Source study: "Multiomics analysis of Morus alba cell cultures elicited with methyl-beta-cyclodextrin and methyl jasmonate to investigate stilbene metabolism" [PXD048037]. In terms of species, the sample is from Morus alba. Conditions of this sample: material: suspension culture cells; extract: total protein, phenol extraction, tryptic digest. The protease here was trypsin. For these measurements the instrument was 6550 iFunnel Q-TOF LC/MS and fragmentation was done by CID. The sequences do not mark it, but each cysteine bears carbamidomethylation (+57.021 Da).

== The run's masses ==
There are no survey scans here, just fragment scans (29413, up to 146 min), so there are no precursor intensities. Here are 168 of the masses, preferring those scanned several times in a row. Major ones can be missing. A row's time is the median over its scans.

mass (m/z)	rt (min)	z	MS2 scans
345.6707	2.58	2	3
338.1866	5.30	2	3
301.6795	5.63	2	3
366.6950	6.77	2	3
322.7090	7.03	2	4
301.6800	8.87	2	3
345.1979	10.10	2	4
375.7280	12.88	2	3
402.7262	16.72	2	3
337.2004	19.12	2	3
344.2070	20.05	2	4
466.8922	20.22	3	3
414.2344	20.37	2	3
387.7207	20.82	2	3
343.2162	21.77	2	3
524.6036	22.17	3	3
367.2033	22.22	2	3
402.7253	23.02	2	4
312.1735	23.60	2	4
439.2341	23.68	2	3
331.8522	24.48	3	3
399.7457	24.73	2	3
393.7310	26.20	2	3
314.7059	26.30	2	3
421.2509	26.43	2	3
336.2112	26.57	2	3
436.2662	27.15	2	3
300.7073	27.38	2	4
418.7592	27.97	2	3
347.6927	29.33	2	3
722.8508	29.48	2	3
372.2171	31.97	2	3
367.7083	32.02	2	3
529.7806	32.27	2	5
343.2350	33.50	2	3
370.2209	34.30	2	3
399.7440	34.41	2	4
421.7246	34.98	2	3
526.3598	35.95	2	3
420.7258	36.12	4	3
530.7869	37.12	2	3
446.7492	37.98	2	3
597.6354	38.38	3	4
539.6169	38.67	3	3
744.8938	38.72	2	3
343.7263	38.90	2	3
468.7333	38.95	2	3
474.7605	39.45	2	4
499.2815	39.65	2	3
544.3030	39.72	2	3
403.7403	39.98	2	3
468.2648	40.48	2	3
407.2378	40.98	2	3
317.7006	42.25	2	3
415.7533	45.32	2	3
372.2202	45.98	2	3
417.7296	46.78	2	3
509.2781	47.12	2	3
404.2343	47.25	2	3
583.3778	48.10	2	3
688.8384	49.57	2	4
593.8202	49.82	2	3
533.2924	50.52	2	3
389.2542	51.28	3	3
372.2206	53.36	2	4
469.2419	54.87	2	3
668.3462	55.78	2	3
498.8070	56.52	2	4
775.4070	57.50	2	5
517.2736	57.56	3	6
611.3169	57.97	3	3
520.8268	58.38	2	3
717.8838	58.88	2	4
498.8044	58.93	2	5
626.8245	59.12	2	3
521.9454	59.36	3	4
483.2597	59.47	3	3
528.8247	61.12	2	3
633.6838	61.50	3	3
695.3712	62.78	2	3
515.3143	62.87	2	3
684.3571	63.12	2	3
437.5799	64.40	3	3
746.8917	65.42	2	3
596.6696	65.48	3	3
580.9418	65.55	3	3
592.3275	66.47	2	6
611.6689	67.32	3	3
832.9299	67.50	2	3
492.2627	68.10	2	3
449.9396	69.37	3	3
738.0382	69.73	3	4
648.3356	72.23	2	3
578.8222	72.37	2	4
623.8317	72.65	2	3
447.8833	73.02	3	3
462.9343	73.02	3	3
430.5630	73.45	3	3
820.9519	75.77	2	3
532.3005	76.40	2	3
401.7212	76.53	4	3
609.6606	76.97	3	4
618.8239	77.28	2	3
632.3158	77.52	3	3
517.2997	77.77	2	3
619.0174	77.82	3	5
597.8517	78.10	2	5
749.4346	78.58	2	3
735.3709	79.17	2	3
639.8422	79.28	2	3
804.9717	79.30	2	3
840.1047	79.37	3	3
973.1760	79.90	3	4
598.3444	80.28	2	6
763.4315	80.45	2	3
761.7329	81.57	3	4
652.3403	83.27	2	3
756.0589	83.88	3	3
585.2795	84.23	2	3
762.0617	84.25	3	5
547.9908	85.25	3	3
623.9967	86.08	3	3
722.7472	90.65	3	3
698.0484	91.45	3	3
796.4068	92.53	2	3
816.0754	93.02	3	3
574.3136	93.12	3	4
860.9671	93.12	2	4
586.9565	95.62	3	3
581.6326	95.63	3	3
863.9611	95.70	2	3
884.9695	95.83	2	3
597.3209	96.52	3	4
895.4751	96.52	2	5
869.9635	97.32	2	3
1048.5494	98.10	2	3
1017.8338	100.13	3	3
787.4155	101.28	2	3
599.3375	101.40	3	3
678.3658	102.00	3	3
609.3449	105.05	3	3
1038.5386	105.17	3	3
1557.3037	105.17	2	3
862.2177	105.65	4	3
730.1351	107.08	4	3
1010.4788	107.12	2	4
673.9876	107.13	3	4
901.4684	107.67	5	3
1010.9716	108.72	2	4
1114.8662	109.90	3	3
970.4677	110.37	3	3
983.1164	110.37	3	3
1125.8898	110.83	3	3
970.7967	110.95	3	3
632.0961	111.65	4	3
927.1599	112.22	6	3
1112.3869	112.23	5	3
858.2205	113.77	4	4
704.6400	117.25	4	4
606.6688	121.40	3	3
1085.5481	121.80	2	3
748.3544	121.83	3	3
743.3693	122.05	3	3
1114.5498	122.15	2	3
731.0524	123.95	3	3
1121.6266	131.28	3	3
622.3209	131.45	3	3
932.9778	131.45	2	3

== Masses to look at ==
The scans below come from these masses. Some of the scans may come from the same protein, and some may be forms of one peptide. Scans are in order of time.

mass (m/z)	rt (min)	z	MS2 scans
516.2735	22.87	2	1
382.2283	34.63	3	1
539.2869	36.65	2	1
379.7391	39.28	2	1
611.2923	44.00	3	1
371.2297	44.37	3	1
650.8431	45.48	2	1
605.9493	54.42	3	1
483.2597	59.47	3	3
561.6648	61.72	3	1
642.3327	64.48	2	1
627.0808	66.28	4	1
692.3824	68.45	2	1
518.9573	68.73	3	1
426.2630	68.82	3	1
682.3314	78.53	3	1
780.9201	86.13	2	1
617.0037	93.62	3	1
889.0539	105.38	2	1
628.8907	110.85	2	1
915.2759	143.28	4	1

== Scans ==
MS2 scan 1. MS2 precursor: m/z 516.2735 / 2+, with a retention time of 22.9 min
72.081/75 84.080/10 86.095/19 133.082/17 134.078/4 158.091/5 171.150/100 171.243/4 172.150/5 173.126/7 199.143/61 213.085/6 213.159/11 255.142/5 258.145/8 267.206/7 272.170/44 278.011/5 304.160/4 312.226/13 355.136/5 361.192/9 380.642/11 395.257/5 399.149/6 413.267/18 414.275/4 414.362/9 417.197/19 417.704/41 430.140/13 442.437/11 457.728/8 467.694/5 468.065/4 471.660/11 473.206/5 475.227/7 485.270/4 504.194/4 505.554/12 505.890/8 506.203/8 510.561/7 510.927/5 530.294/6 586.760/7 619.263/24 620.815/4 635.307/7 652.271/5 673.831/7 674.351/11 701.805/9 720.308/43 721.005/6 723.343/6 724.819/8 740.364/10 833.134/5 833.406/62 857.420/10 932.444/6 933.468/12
Explained peaks: Imm-V 72.08; Imm-L/I 86.10; y1-NH3 158.09; a2 171.15; b2 199.14; int(VI) 213.16; y2 304.16; b3 312.23; b4-H2O 395.26; b4 413.27; y7^2+ 417.20; y8-H2O^2+ 457.73; y5 619.26; y6 720.31; y7 833.41; b8 857.42
Possible sequences: {"VVITEEGER": "95%"}
Source protein: Heme-binding-like protein (L484_023627, W9RGH7, Morus notabilis)

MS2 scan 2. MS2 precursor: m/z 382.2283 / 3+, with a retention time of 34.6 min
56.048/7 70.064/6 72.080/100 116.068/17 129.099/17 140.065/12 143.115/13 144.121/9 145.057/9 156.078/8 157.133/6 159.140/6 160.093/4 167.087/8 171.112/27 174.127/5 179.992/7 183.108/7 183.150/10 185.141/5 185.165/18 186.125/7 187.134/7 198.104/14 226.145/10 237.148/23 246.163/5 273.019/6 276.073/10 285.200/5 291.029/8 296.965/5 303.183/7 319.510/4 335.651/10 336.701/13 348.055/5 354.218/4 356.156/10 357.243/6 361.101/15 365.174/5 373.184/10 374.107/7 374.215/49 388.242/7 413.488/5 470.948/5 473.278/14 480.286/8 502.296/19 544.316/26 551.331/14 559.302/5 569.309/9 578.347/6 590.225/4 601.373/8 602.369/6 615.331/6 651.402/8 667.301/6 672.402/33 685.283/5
Explained peaks: Imm-P 70.06; Imm-V 72.08; int(VA-CO) 143.12; int(VA) 171.11; y4^2+ 237.15; y2 303.18; b6^2+ 336.70; y3 374.22; y4 473.28; b4 502.30; y5 544.32; b5 601.37; b6 672.40
Possible sequences: {"KPLYVAVAQR": "90%"}
Source protein: Polyadenylate-binding protein (L484_002728, W9QI86, Morus notabilis)

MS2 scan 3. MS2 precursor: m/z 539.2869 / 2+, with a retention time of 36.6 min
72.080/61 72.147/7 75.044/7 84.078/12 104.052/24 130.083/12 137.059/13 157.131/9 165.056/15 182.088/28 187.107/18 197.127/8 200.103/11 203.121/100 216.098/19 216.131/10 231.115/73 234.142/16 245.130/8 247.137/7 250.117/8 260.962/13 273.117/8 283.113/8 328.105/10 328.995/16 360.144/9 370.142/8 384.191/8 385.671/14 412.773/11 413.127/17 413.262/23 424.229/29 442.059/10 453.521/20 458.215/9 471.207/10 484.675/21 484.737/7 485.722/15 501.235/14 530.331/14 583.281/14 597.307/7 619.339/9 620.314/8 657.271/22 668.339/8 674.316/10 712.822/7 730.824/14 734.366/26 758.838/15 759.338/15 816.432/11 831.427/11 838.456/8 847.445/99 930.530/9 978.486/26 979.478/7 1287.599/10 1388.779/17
Explained peaks: Imm-V 72.08; Imm-M 104.05; a2 203.12; int(SQ) 216.10; y2-H2O 216.13; b2 231.12; y2 234.14; int(ML) 245.13; int(SQG) 273.12; y8^2+ 424.23; y6 619.34; b6 674.32; y7 734.37; y8 847.45; y9 978.49
Possible sequences: {"VMLDSQGLSK": "99%"}
Source protein: Polyadenylate-binding protein (L484_002728, W9QI86, Morus notabilis)

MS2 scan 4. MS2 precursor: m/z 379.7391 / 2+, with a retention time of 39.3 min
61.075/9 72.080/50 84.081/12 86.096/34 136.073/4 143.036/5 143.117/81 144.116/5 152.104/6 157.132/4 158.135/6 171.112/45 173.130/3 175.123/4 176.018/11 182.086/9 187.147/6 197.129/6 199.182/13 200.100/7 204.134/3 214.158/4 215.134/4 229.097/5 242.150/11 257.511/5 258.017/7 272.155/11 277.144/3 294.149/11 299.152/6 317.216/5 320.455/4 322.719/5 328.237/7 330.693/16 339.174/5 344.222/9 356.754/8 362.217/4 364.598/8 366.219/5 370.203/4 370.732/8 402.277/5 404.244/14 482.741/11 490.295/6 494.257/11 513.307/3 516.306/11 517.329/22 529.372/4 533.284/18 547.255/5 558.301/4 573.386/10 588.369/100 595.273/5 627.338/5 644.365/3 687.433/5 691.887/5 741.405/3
Explained peaks: Imm-V 72.08; Imm-K-NH3 84.08; Imm-L/I 86.10; a2 143.12; b2 171.11; y2 204.13; a3 214.16; b3 242.15; y3 317.22; y7^2+ 344.22; precursor-H2O^2+ 370.73; y4 404.24; y5 517.33; y6 588.37; y7 687.43
Possible sequences: {"AVALSLGK": "90%"}
Source protein: 3-oxoacyl-[acyl-carrier-protein] reductase (L484_006732, W9RTD1, Morus notabilis)

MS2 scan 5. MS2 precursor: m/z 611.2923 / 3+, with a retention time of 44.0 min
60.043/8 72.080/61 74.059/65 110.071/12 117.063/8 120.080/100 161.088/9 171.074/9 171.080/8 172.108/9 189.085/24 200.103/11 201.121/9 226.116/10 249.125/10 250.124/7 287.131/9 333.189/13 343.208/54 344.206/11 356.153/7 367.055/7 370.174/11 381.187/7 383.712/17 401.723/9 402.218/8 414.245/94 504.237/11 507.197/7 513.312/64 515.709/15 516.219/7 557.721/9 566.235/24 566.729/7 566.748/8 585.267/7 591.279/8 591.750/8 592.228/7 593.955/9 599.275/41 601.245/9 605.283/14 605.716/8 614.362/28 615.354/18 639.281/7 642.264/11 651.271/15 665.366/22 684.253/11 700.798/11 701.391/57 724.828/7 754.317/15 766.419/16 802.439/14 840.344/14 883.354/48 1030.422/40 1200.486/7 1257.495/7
Explained peaks: no ion series assigned
Possible sequences: unidentified

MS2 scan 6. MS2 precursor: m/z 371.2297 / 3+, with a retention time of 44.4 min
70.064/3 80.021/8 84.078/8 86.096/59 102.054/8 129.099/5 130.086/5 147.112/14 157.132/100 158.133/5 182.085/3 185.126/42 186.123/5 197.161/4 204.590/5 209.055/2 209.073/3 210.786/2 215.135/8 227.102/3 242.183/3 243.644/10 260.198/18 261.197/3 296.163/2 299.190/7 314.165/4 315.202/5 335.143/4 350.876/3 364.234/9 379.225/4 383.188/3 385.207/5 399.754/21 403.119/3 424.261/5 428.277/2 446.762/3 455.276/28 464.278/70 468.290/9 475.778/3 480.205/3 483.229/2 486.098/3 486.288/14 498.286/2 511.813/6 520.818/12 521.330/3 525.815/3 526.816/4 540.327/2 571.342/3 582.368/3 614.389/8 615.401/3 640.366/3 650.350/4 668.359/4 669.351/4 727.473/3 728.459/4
Explained peaks: Imm-P 70.06; Imm-L/I 86.10; Imm-E 102.05; y1-NH3 130.09; y1 147.11; a2 157.13; b2 185.13; int(PE) 227.10; y2-H2O 242.18; y4^2+ 243.64; y2 260.20; b3-H2O 296.16; b3 314.17; y6^2+ 364.23; b4 385.21; y7^2+ 399.75; y8-H2O^2+ 455.28; y8^2+ 464.28; y4-H2O 468.29; y4 486.29; b5 498.29; y9-H2O^2+ 511.81; y9^2+ 520.82; y5 614.39; y6 727.47
Possible sequences: {"ALEALKPELK": "99%"}
Source protein: Malate dehydrogenase (L484_015952, W9QNR6, Morus notabilis)

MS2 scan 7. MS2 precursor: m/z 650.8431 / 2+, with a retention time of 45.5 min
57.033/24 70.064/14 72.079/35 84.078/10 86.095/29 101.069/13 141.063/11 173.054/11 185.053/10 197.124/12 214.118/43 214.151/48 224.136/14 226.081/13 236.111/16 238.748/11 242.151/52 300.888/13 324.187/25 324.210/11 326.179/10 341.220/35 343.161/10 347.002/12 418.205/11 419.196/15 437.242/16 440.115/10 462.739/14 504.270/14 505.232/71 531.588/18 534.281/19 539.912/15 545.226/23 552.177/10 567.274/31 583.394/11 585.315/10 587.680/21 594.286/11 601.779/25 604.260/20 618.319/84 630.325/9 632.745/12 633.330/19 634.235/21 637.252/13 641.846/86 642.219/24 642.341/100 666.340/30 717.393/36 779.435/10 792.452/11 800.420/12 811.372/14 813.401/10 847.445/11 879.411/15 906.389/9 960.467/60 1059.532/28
Explained peaks: Imm-V 72.08; Imm-L/I 86.10; a1 101.07; int(VN) 214.12; a2 214.15; b2-H2O 224.14; b2 242.15; b3-NH3 324.19; b3 341.22; int(VNE) 343.16; y3 418.21; b4-H2O 437.24; y4 505.23; b5-NH3 567.27; y5 618.32; precursor-H2O^2+ 641.85; precursor-NH3^2+ 642.34; b6-NH3 666.34; y6 717.39; b7-NH3 779.44; y8 960.47; y9 1059.53
Possible sequences: {"QLVNEVISENR": "99%"}
Source protein: Far upstream element-binding protein 2 (L484_019523, W9R3G4, Morus notabilis)

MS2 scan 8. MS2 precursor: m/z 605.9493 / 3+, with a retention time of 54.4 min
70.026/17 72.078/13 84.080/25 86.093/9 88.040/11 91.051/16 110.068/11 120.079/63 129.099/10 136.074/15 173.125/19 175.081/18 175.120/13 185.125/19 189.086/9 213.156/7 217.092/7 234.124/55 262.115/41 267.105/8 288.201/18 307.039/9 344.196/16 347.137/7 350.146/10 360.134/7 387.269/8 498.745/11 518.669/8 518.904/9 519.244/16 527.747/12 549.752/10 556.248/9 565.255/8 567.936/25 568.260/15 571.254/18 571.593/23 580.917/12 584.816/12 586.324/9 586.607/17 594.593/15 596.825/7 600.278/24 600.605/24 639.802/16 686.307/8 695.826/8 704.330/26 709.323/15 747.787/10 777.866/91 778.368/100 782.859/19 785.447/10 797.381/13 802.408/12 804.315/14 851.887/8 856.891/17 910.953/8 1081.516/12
Explained peaks: Imm-D 88.04; Imm-F 120.08; y1 175.12; a2 234.12; b2 262.12; y2 288.20; b8^2+ 527.75; y13^3+ 567.94; precursor-NH3^3+ 600.28; y10^2+ 639.80; y11-NH3^2+ 695.83; y11^2+ 704.33; y12^2+ 777.87; y12^2+ M+1 778.37; b6 804.32
Possible sequences: {"NFFEEHLHTDEEIR": "99%"}
Source protein: Acireductone dioxygenase (L484_013321, W9SLZ2, Morus notabilis)

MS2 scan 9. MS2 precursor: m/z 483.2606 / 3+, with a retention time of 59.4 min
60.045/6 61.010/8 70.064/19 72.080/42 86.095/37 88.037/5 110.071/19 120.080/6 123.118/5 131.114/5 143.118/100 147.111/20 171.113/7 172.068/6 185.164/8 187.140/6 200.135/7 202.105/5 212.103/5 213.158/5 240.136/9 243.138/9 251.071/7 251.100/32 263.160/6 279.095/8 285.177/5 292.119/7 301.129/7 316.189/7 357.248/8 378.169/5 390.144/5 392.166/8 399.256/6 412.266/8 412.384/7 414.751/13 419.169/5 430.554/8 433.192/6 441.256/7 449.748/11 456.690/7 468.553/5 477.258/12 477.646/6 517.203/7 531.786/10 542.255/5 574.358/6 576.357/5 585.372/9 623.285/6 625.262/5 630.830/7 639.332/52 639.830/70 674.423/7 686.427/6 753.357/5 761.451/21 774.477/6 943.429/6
Explained peaks: Imm-S 60.05; Imm-P 70.06; Imm-V 72.08; Imm-L/I 86.10; Imm-H 110.07; Imm-F 120.08; a2 143.12; y1 147.11; b2 171.11; b3-H2O 240.14; int(YH) 301.13; y8-NH3^2+ 441.26; precursor-H2O^3+ 477.26; int(SEYH) 517.20; y11^2+ 639.33; y11^2+ M+1 639.83; y7 761.45
Possible sequences: {"GLSEYHPISFVAK": "65%", "anything else": "35%"}
Source protein: Alpha-L-arabinofuranosidase B arabinose-binding domain-containing protein (L484_007961, W9QXE7, Morus notabilis), if the peptide is right

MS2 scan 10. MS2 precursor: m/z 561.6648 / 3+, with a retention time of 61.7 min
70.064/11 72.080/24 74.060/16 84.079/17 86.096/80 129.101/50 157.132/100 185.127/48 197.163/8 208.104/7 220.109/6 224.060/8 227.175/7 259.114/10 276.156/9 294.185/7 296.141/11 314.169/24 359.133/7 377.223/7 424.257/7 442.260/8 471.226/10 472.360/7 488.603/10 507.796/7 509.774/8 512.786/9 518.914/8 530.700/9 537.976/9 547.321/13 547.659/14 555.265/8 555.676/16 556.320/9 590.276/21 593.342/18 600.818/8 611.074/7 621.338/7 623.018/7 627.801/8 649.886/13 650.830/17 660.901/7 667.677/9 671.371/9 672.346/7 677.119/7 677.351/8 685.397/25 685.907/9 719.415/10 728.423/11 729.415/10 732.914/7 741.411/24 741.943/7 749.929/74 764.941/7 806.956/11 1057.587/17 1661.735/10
Against scan 6, this peptide measures about 571.31 Da heavier. Shared peaks include that scan's b2 and b3. Shifted by that mass, divided by the ion's charge: that scan's y4 to 1057.59 (y9 here), y6^2+ to 649.89 (y11^2+ here), y7^2+ to 685.40 (y12^2+ here), y8^2+ to 749.93 (y13^2+ here).
Explained peaks: Imm-P 70.06; y1^2+ 74.06; Imm-L/I 86.10; y1-H2O 129.10; a2 157.13; b2 185.13; y2 276.16; b3 314.17; y10^2+ 593.34; y11^2+ 649.89; y12^2+ 685.40; y13-NH3^2+ 741.41; y13^2+ 749.93; y9 1057.59
Possible sequences: {"ALEALKPELK[Carbamyl]ASIEK": "65%", "ALEALKPELKASIEK[Carbamyl]": "10%", "ALEALK[Carbamyl]PELKASIEK": "5%", "anything else": "20%"}
Localization is not certain.
Source protein: Malate dehydrogenase (L484_015952, W9QNR6, Morus notabilis), if the peptide is right

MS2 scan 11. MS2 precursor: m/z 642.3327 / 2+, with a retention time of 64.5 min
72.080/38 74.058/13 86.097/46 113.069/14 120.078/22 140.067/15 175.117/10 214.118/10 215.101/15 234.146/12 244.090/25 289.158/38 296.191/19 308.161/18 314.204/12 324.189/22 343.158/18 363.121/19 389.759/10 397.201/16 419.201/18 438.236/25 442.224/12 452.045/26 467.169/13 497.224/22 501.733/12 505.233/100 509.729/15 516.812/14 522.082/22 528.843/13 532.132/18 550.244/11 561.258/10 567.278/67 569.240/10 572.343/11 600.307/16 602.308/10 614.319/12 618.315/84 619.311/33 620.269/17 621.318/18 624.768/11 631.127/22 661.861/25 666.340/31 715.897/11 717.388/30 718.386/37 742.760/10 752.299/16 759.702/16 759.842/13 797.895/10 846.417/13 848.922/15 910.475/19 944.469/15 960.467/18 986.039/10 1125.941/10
Against scan 7, this peptide measures about 17.02 Da lighter. Recurring here: that scan's y4, y5, y6 and y8.
Explained peaks: Imm-V 72.08; Imm-L/I 86.10; y1 175.12; int(VN) 214.12; int(NE) 244.09; y2 289.16; a3 296.19; b3 324.19; int(VNE) 343.16; b4 438.24; int(VNEV) 442.22; y4 505.23; b5-NH3 550.24; b5 567.28; y5-H2O 600.31; y5 618.32; b6 666.34; y6 717.39; y7 846.42; y8 960.47
Possible sequences: {"[Gln->pyro-Glu]-QLVNEVISENR": "99%"}
Source protein: Far upstream element-binding protein 2 (L484_019523, W9R3G4, Morus notabilis)

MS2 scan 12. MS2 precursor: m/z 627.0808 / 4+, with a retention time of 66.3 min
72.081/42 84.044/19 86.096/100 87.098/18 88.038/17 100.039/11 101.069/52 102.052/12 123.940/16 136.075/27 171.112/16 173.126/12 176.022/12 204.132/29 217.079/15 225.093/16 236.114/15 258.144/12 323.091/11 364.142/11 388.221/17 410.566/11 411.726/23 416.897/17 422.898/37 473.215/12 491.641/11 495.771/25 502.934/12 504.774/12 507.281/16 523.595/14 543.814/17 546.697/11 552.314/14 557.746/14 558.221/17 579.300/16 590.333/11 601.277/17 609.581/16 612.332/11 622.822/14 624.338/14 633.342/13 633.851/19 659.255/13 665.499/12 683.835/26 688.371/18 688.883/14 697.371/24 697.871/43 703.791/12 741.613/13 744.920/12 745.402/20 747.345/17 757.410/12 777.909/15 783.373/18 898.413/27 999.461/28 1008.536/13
Explained peaks: Imm-V 72.08; Imm-Q-NH3 84.04; Imm-L/I 86.10; Imm-L/I M+1 87.10; Imm-D 88.04; Imm-Q 101.07; Imm-Y 136.08; int(LG) 171.11; y2 204.13; int(TD) 217.08; int(SLG) 258.14; b8^2+ 411.73; b10-H2O^2+ 495.77; b15^3+ 502.93; b10^2+ 504.77; b11-H2O^2+ 552.31; precursor-NH3^4+ 622.82; b13-H2O^2+ 624.34; b13^2+ 633.34; y13-H2O^2+ 683.84; b14-H2O^2+ 688.37; b14^2+ 697.37; b15-H2O^2+ 744.92; b15-NH3^2+ 745.40; y7 783.37; y8 898.41; y9 999.46; b10 1008.54
Possible sequences: {"KPAHSSLTVSLGSQLTDDTYSLGK": "90%"}
Source protein: Protein EXORDIUM (L484_012732, W9RWH6, Morus notabilis)

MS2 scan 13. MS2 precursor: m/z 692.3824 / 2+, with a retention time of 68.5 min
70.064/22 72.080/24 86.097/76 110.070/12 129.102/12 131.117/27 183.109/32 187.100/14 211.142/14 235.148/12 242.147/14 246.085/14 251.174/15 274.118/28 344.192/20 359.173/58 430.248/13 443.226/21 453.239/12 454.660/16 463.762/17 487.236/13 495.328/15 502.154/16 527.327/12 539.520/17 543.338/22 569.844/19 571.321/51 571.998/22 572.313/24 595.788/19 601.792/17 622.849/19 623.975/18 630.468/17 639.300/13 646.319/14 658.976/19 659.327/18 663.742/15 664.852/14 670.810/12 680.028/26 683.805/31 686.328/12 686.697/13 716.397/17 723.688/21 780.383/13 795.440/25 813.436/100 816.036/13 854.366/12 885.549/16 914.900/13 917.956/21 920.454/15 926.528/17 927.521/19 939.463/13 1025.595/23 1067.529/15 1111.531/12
Explained peaks: Imm-P 70.06; Imm-V 72.08; Imm-L/I 86.10; Imm-H 110.07; b4 359.17; y8^2+ 463.76; a6 543.34; y10^2+ 569.84; b6 571.32; y6 716.40; y7 813.44; y8 926.53; y9 1025.60
Possible sequences: {"GGMIVLPAGIYHR": "90%"}
Source protein: Acireductone dioxygenase (L484_013321, W9SLZ2, Morus notabilis)

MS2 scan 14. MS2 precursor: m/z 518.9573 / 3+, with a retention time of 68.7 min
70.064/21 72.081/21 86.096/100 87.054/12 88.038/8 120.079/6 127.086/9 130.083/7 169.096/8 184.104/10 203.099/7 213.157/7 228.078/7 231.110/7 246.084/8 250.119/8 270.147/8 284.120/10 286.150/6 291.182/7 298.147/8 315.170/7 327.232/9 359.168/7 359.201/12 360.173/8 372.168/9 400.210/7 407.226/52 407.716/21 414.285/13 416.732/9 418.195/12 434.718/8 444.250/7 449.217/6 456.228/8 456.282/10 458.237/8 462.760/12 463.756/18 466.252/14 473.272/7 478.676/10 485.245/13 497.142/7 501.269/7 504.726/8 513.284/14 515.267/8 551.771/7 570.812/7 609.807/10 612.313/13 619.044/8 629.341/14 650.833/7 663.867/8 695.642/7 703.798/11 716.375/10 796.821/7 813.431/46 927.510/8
Explained peaks: no ion series assigned
Possible sequences: none found

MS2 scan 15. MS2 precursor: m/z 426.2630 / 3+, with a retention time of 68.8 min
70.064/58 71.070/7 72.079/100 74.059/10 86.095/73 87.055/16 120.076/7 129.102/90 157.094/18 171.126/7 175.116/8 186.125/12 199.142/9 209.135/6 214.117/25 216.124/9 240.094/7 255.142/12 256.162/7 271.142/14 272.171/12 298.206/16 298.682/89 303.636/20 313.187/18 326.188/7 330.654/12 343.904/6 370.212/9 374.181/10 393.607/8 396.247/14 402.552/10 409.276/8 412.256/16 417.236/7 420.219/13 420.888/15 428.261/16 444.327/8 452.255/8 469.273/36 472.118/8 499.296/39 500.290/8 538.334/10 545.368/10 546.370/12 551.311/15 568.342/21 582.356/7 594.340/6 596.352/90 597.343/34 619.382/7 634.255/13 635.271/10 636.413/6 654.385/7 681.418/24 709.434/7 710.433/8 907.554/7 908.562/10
Explained peaks: Imm-P 70.06; Imm-V 72.08; Imm-L/I 86.10; Imm-N 87.06; a2 129.10; b2 157.09; y1 175.12; y3^2+ 186.13; int(VV) 199.14; int(VN) 214.12; y2-NH3 255.14; b3 271.14; y2 272.17; y6^2+ 298.68; int(VNV) 313.19; b4 370.21; y8-NH3^2+ 396.25; int(VNVV) 412.26; y4 428.26; b5-NH3 452.26; b5 469.27; y5 499.30; b6-NH3 551.31; b6 568.34; y6 596.35; b7 681.42; y7 709.43; y9 907.55
Possible sequences: {"GVNVVVIPAGVPR": "99%"}
Source protein: Malate dehydrogenase (L484_015952, W9QNR6, Morus notabilis)

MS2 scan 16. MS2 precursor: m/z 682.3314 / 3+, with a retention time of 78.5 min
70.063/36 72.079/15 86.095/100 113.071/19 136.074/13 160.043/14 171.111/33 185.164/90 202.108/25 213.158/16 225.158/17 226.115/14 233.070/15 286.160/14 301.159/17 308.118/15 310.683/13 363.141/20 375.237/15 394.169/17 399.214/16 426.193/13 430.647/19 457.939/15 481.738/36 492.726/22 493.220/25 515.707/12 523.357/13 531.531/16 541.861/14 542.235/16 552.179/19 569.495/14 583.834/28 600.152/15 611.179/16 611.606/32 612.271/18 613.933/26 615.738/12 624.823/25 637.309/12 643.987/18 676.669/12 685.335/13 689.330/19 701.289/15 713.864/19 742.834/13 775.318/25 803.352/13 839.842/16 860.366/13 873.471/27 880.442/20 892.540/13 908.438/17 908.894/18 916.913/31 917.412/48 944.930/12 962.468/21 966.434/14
Explained peaks: Imm-L/I 86.10; Imm-Y 136.07; a2 185.16; b2 213.16; y8^2+ 481.74; y16^3+ 611.61; y13^2+ 775.32; y15^2+ 860.37; y16^2+ 916.91; y16^2+ M+1 917.41; y8 962.47
Possible sequences: {"IVIGLYGDDVPQTAENFR + a potassium ion in place of a proton (+37.956 Da) (site open)": "30%", "anything else": "70%"}
Source protein: Peptidyl-prolyl cis-trans isomerase (L484_017475, W9QW97, Morus notabilis), if the peptide is right

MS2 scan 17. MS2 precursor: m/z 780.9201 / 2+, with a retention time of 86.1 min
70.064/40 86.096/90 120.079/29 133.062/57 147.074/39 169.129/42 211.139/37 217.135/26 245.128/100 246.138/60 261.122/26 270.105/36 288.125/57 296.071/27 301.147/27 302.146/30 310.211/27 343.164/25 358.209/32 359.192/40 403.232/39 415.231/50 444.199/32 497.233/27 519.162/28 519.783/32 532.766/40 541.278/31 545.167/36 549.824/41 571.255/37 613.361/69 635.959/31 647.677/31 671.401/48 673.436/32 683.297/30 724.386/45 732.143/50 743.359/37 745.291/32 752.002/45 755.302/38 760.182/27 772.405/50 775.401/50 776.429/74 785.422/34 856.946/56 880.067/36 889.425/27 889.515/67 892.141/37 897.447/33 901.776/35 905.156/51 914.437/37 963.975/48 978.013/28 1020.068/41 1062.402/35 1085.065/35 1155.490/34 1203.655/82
Explained peaks: Imm-P 70.06; Imm-L/I 86.10; a2 217.14; b2 245.13; int(PLV) 310.21; y3 403.23; b4 415.23; y5 613.36; y12^2+ 724.39; precursor-NH3^2+ 772.41; y6 776.43; b7 785.42; y7 889.52; y10 1203.66
Possible sequences: {"LMLGEQLYPLVER": "90%"}
Source protein: Polyadenylate-binding protein (L484_002728, W9QI86, Morus notabilis)

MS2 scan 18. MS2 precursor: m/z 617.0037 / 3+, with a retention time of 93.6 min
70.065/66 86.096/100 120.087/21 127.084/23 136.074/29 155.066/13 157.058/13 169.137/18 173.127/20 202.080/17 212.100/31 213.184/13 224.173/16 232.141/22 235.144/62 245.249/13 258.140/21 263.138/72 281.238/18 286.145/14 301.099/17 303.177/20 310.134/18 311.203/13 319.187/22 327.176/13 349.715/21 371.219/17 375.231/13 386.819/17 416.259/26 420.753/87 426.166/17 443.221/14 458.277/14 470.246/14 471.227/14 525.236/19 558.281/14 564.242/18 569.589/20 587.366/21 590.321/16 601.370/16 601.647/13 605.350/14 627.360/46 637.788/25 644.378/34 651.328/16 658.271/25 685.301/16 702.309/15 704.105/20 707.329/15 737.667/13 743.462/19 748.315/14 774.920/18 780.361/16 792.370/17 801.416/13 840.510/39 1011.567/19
Explained peaks: Imm-P 70.07; Imm-L/I 86.10; Imm-Y 136.07; y2 232.14; a2 235.14; b2 263.14; y3-NH3 286.15; y3 303.18; y4 416.26; y8^2+ 420.75; int(YFD) 426.17; b4 525.24; y5 587.37; y6-NH3 627.36; y6 644.38; b6-H2O 707.33; y7 743.46; y8 840.51; y10 1011.57
Possible sequences: {"VYFDISIGNPVGK[Carbamyl]LAGR": "90%"}
Source protein: Peptidyl-prolyl cis-trans isomerase (L484_017475, W9QW97, Morus notabilis)

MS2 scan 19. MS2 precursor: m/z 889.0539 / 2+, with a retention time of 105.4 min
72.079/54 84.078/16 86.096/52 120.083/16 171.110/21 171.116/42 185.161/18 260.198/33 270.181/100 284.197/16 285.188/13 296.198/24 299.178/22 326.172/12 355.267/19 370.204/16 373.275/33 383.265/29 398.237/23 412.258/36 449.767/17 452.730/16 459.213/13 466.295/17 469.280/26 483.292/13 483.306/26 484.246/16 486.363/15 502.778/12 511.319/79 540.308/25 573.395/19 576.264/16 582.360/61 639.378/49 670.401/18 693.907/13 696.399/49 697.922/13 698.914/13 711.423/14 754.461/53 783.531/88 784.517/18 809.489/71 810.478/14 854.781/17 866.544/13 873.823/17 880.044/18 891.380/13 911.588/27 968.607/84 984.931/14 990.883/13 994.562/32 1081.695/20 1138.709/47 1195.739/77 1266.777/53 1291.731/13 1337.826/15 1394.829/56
Explained peaks: Imm-V 72.08; Imm-L/I 86.10; b2 171.11; y2 260.20; b3 270.18; int(AVL) 284.20; y3-H2O 355.27; y3 373.28; b4 383.27; y4 486.36; b6 511.32; y5 573.40; b7 582.36; b8 639.38; b9 696.40; y15^2+ 697.92; y16^2+ 754.46; y7 783.53; b10 809.49; precursor-H2O^2+ 880.04; y8 911.59; y9 968.61; b12 994.56; y10 1081.70; y11 1138.71; y12 1195.74; y13 1266.78; b15 1291.73; y14 1337.83; y15 1394.83
Possible sequences: {"VAVLGAAGGIGQPLSLLIK": "99%"}
Source protein: Malate dehydrogenase (L484_015952, W9QNR6, Morus notabilis)

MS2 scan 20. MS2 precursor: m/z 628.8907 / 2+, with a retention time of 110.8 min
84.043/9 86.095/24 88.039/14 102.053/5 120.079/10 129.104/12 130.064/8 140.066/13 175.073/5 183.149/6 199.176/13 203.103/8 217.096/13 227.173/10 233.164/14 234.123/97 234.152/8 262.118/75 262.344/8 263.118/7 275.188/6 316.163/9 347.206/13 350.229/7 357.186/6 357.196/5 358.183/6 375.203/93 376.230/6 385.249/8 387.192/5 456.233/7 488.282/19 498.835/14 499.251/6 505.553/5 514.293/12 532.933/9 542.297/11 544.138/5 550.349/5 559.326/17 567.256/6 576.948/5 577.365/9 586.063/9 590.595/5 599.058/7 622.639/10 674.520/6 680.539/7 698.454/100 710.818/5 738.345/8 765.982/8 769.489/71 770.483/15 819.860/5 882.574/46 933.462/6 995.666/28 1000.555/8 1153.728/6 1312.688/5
Explained peaks: Imm-L/I 86.10; Imm-F 120.08; int(LL) 227.17; a2 234.12; b2 262.12; a3 347.21; b3-H2O 357.20; b3 375.20; y7^2+ 385.25; b4 488.28; b5-NH3 542.30; b5 559.33; y6 698.45; y7 769.49; y8 882.57; y9 995.67
Possible sequences: {"NFLLAPLLSLR": "90%"}
Source protein: Alpha-L-arabinofuranosidase B arabinose-binding domain-containing protein (L484_007961, W9QXE7, Morus notabilis)

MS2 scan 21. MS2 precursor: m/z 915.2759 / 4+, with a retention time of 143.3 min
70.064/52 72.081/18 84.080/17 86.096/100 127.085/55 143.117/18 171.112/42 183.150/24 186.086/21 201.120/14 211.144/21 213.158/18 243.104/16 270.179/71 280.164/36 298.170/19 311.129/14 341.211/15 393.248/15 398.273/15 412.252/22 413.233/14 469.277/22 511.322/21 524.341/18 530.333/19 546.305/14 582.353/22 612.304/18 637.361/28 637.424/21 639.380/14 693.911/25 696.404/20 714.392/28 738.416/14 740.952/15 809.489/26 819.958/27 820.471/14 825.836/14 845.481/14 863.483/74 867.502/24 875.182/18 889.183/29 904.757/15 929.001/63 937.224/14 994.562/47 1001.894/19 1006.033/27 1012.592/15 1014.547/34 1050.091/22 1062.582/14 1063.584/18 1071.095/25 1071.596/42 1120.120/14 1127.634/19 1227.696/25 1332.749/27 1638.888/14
Explained peaks: Imm-P 70.06; Imm-V 72.08; Imm-K-NH3 84.08; Imm-L/I 86.10; a2 143.12; b2 171.11; int(PL-CO) 183.15; int(GQ) 186.09; int(PL) 211.14; int(VL) 213.16; b3 270.18; int(LIK[Carbamyl]) 398.27; b6 511.32; int(PLSLL) 524.34; y5 530.33; b7 582.35; int(PLSLLI) 637.42; b8 639.38; b9 696.40; y19^3+ 714.39; b10 809.49; y15^2+ 819.96; y16^2+ 863.48; y17^2+ 929.00; b12 994.56; y18-NH3^2+ 1006.03; y18^2+ 1014.55; b22-H2O^2+ 1050.09; y19-NH3^2+ 1062.58; y19^2+ 1071.10; y19^2+ M+1 1071.60; y20^2+ 1127.63; y22^2+ 1227.70; y24^2+ 1332.75
Possible sequences: {"VAVLGAAGGIGQPLSLLIK[Carbamyl]MSPLVSALHLYDVANVK": "40%", "anything else": "60%"}
Source protein: Malate dehydrogenase (L484_015952, W9QNR6, Morus notabilis), if the peptide is right

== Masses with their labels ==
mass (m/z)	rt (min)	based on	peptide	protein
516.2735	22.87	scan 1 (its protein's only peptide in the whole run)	VVITEEGER	Heme-binding-like protein (W9RGH7) (rests on one peptide)
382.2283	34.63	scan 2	KPLYVAVAQR	Polyadenylate-binding protein (W9QI86)
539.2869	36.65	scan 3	VMLDSQGLSK	Polyadenylate-binding protein (W9QI86)
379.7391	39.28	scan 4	AVALSLGK	3-oxoacyl-[acyl-carrier-protein] reductase (W9RTD1)
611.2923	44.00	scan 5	unlabelled	-
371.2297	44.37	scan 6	ALEALKPELK	Malate dehydrogenase (W9QNR6)
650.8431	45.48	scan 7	QLVNEVISENR	Far upstream element-binding protein 2 (W9R3G4)
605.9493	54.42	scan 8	NFFEEHLHTDEEIR	Acireductone dioxygenase (W9SLZ2)
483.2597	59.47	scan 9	GLSEYHPISFVAK (uncertain)	Alpha-L-arabinofuranosidase B arabinose-binding domain-containing protein (W9QXE7), if the peptide is right
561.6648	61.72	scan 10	ALEALKPELK[Carbamyl]ASIEK (uncertain)	Malate dehydrogenase (W9QNR6), if the peptide is right
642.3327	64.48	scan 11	[Gln->pyro-Glu]-QLVNEVISENR	Far upstream element-binding protein 2 (W9R3G4)
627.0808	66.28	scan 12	KPAHSSLTVSLGSQLTDDTYSLGK	Protein EXORDIUM (W9RWH6)
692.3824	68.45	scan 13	GGMIVLPAGIYHR	Acireductone dioxygenase (W9SLZ2)
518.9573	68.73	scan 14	unlabelled	-
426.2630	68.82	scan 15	GVNVVVIPAGVPR	Malate dehydrogenase (W9QNR6)
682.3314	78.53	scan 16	IVIGLYGDDVPQTAENFR + a potassium ion in place of a proton (+37.956 Da) (site open) (only a guess)	Peptidyl-prolyl cis-trans isomerase (W9QW97), if the peptide is right
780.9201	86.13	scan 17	LMLGEQLYPLVER	Polyadenylate-binding protein (W9QI86)
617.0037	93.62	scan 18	VYFDISIGNPVGK[Carbamyl]LAGR	Peptidyl-prolyl cis-trans isomerase (W9QW97)
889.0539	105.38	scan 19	VAVLGAAGGIGQPLSLLIK	Malate dehydrogenase (W9QNR6)
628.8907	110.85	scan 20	NFLLAPLLSLR	Alpha-L-arabinofuranosidase B arabinose-binding domain-containing protein (W9QXE7)
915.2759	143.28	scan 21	VAVLGAAGGIGQPLSLLIK[Carbamyl]MSPLVSALHLYDVANVK (only a guess)	Malate dehydrogenase (W9QNR6), if the peptide is right

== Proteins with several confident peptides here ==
- Scans 2, 3 and 17: 3 peptides of Polyadenylate-binding protein (L484_002728, W9QI86, Morus notabilis). These scans cover residues 337-346, 374-383 and 572-584 of its 646 residues.
- Scans 6, 15 and 19: 3 peptides of Malate dehydrogenase (L484_015952, W9QNR6, Morus notabilis). These scans cover residues 80-98, 145-157 and 370-379 of its 396 residues. Scans 10 and 21 may belong here too.
- Scans 8 and 13: 2 peptides of Acireductone dioxygenase (L484_013321, W9SLZ2, Morus notabilis). These scans cover residues 448-461 and 487-499 of its 553 residues.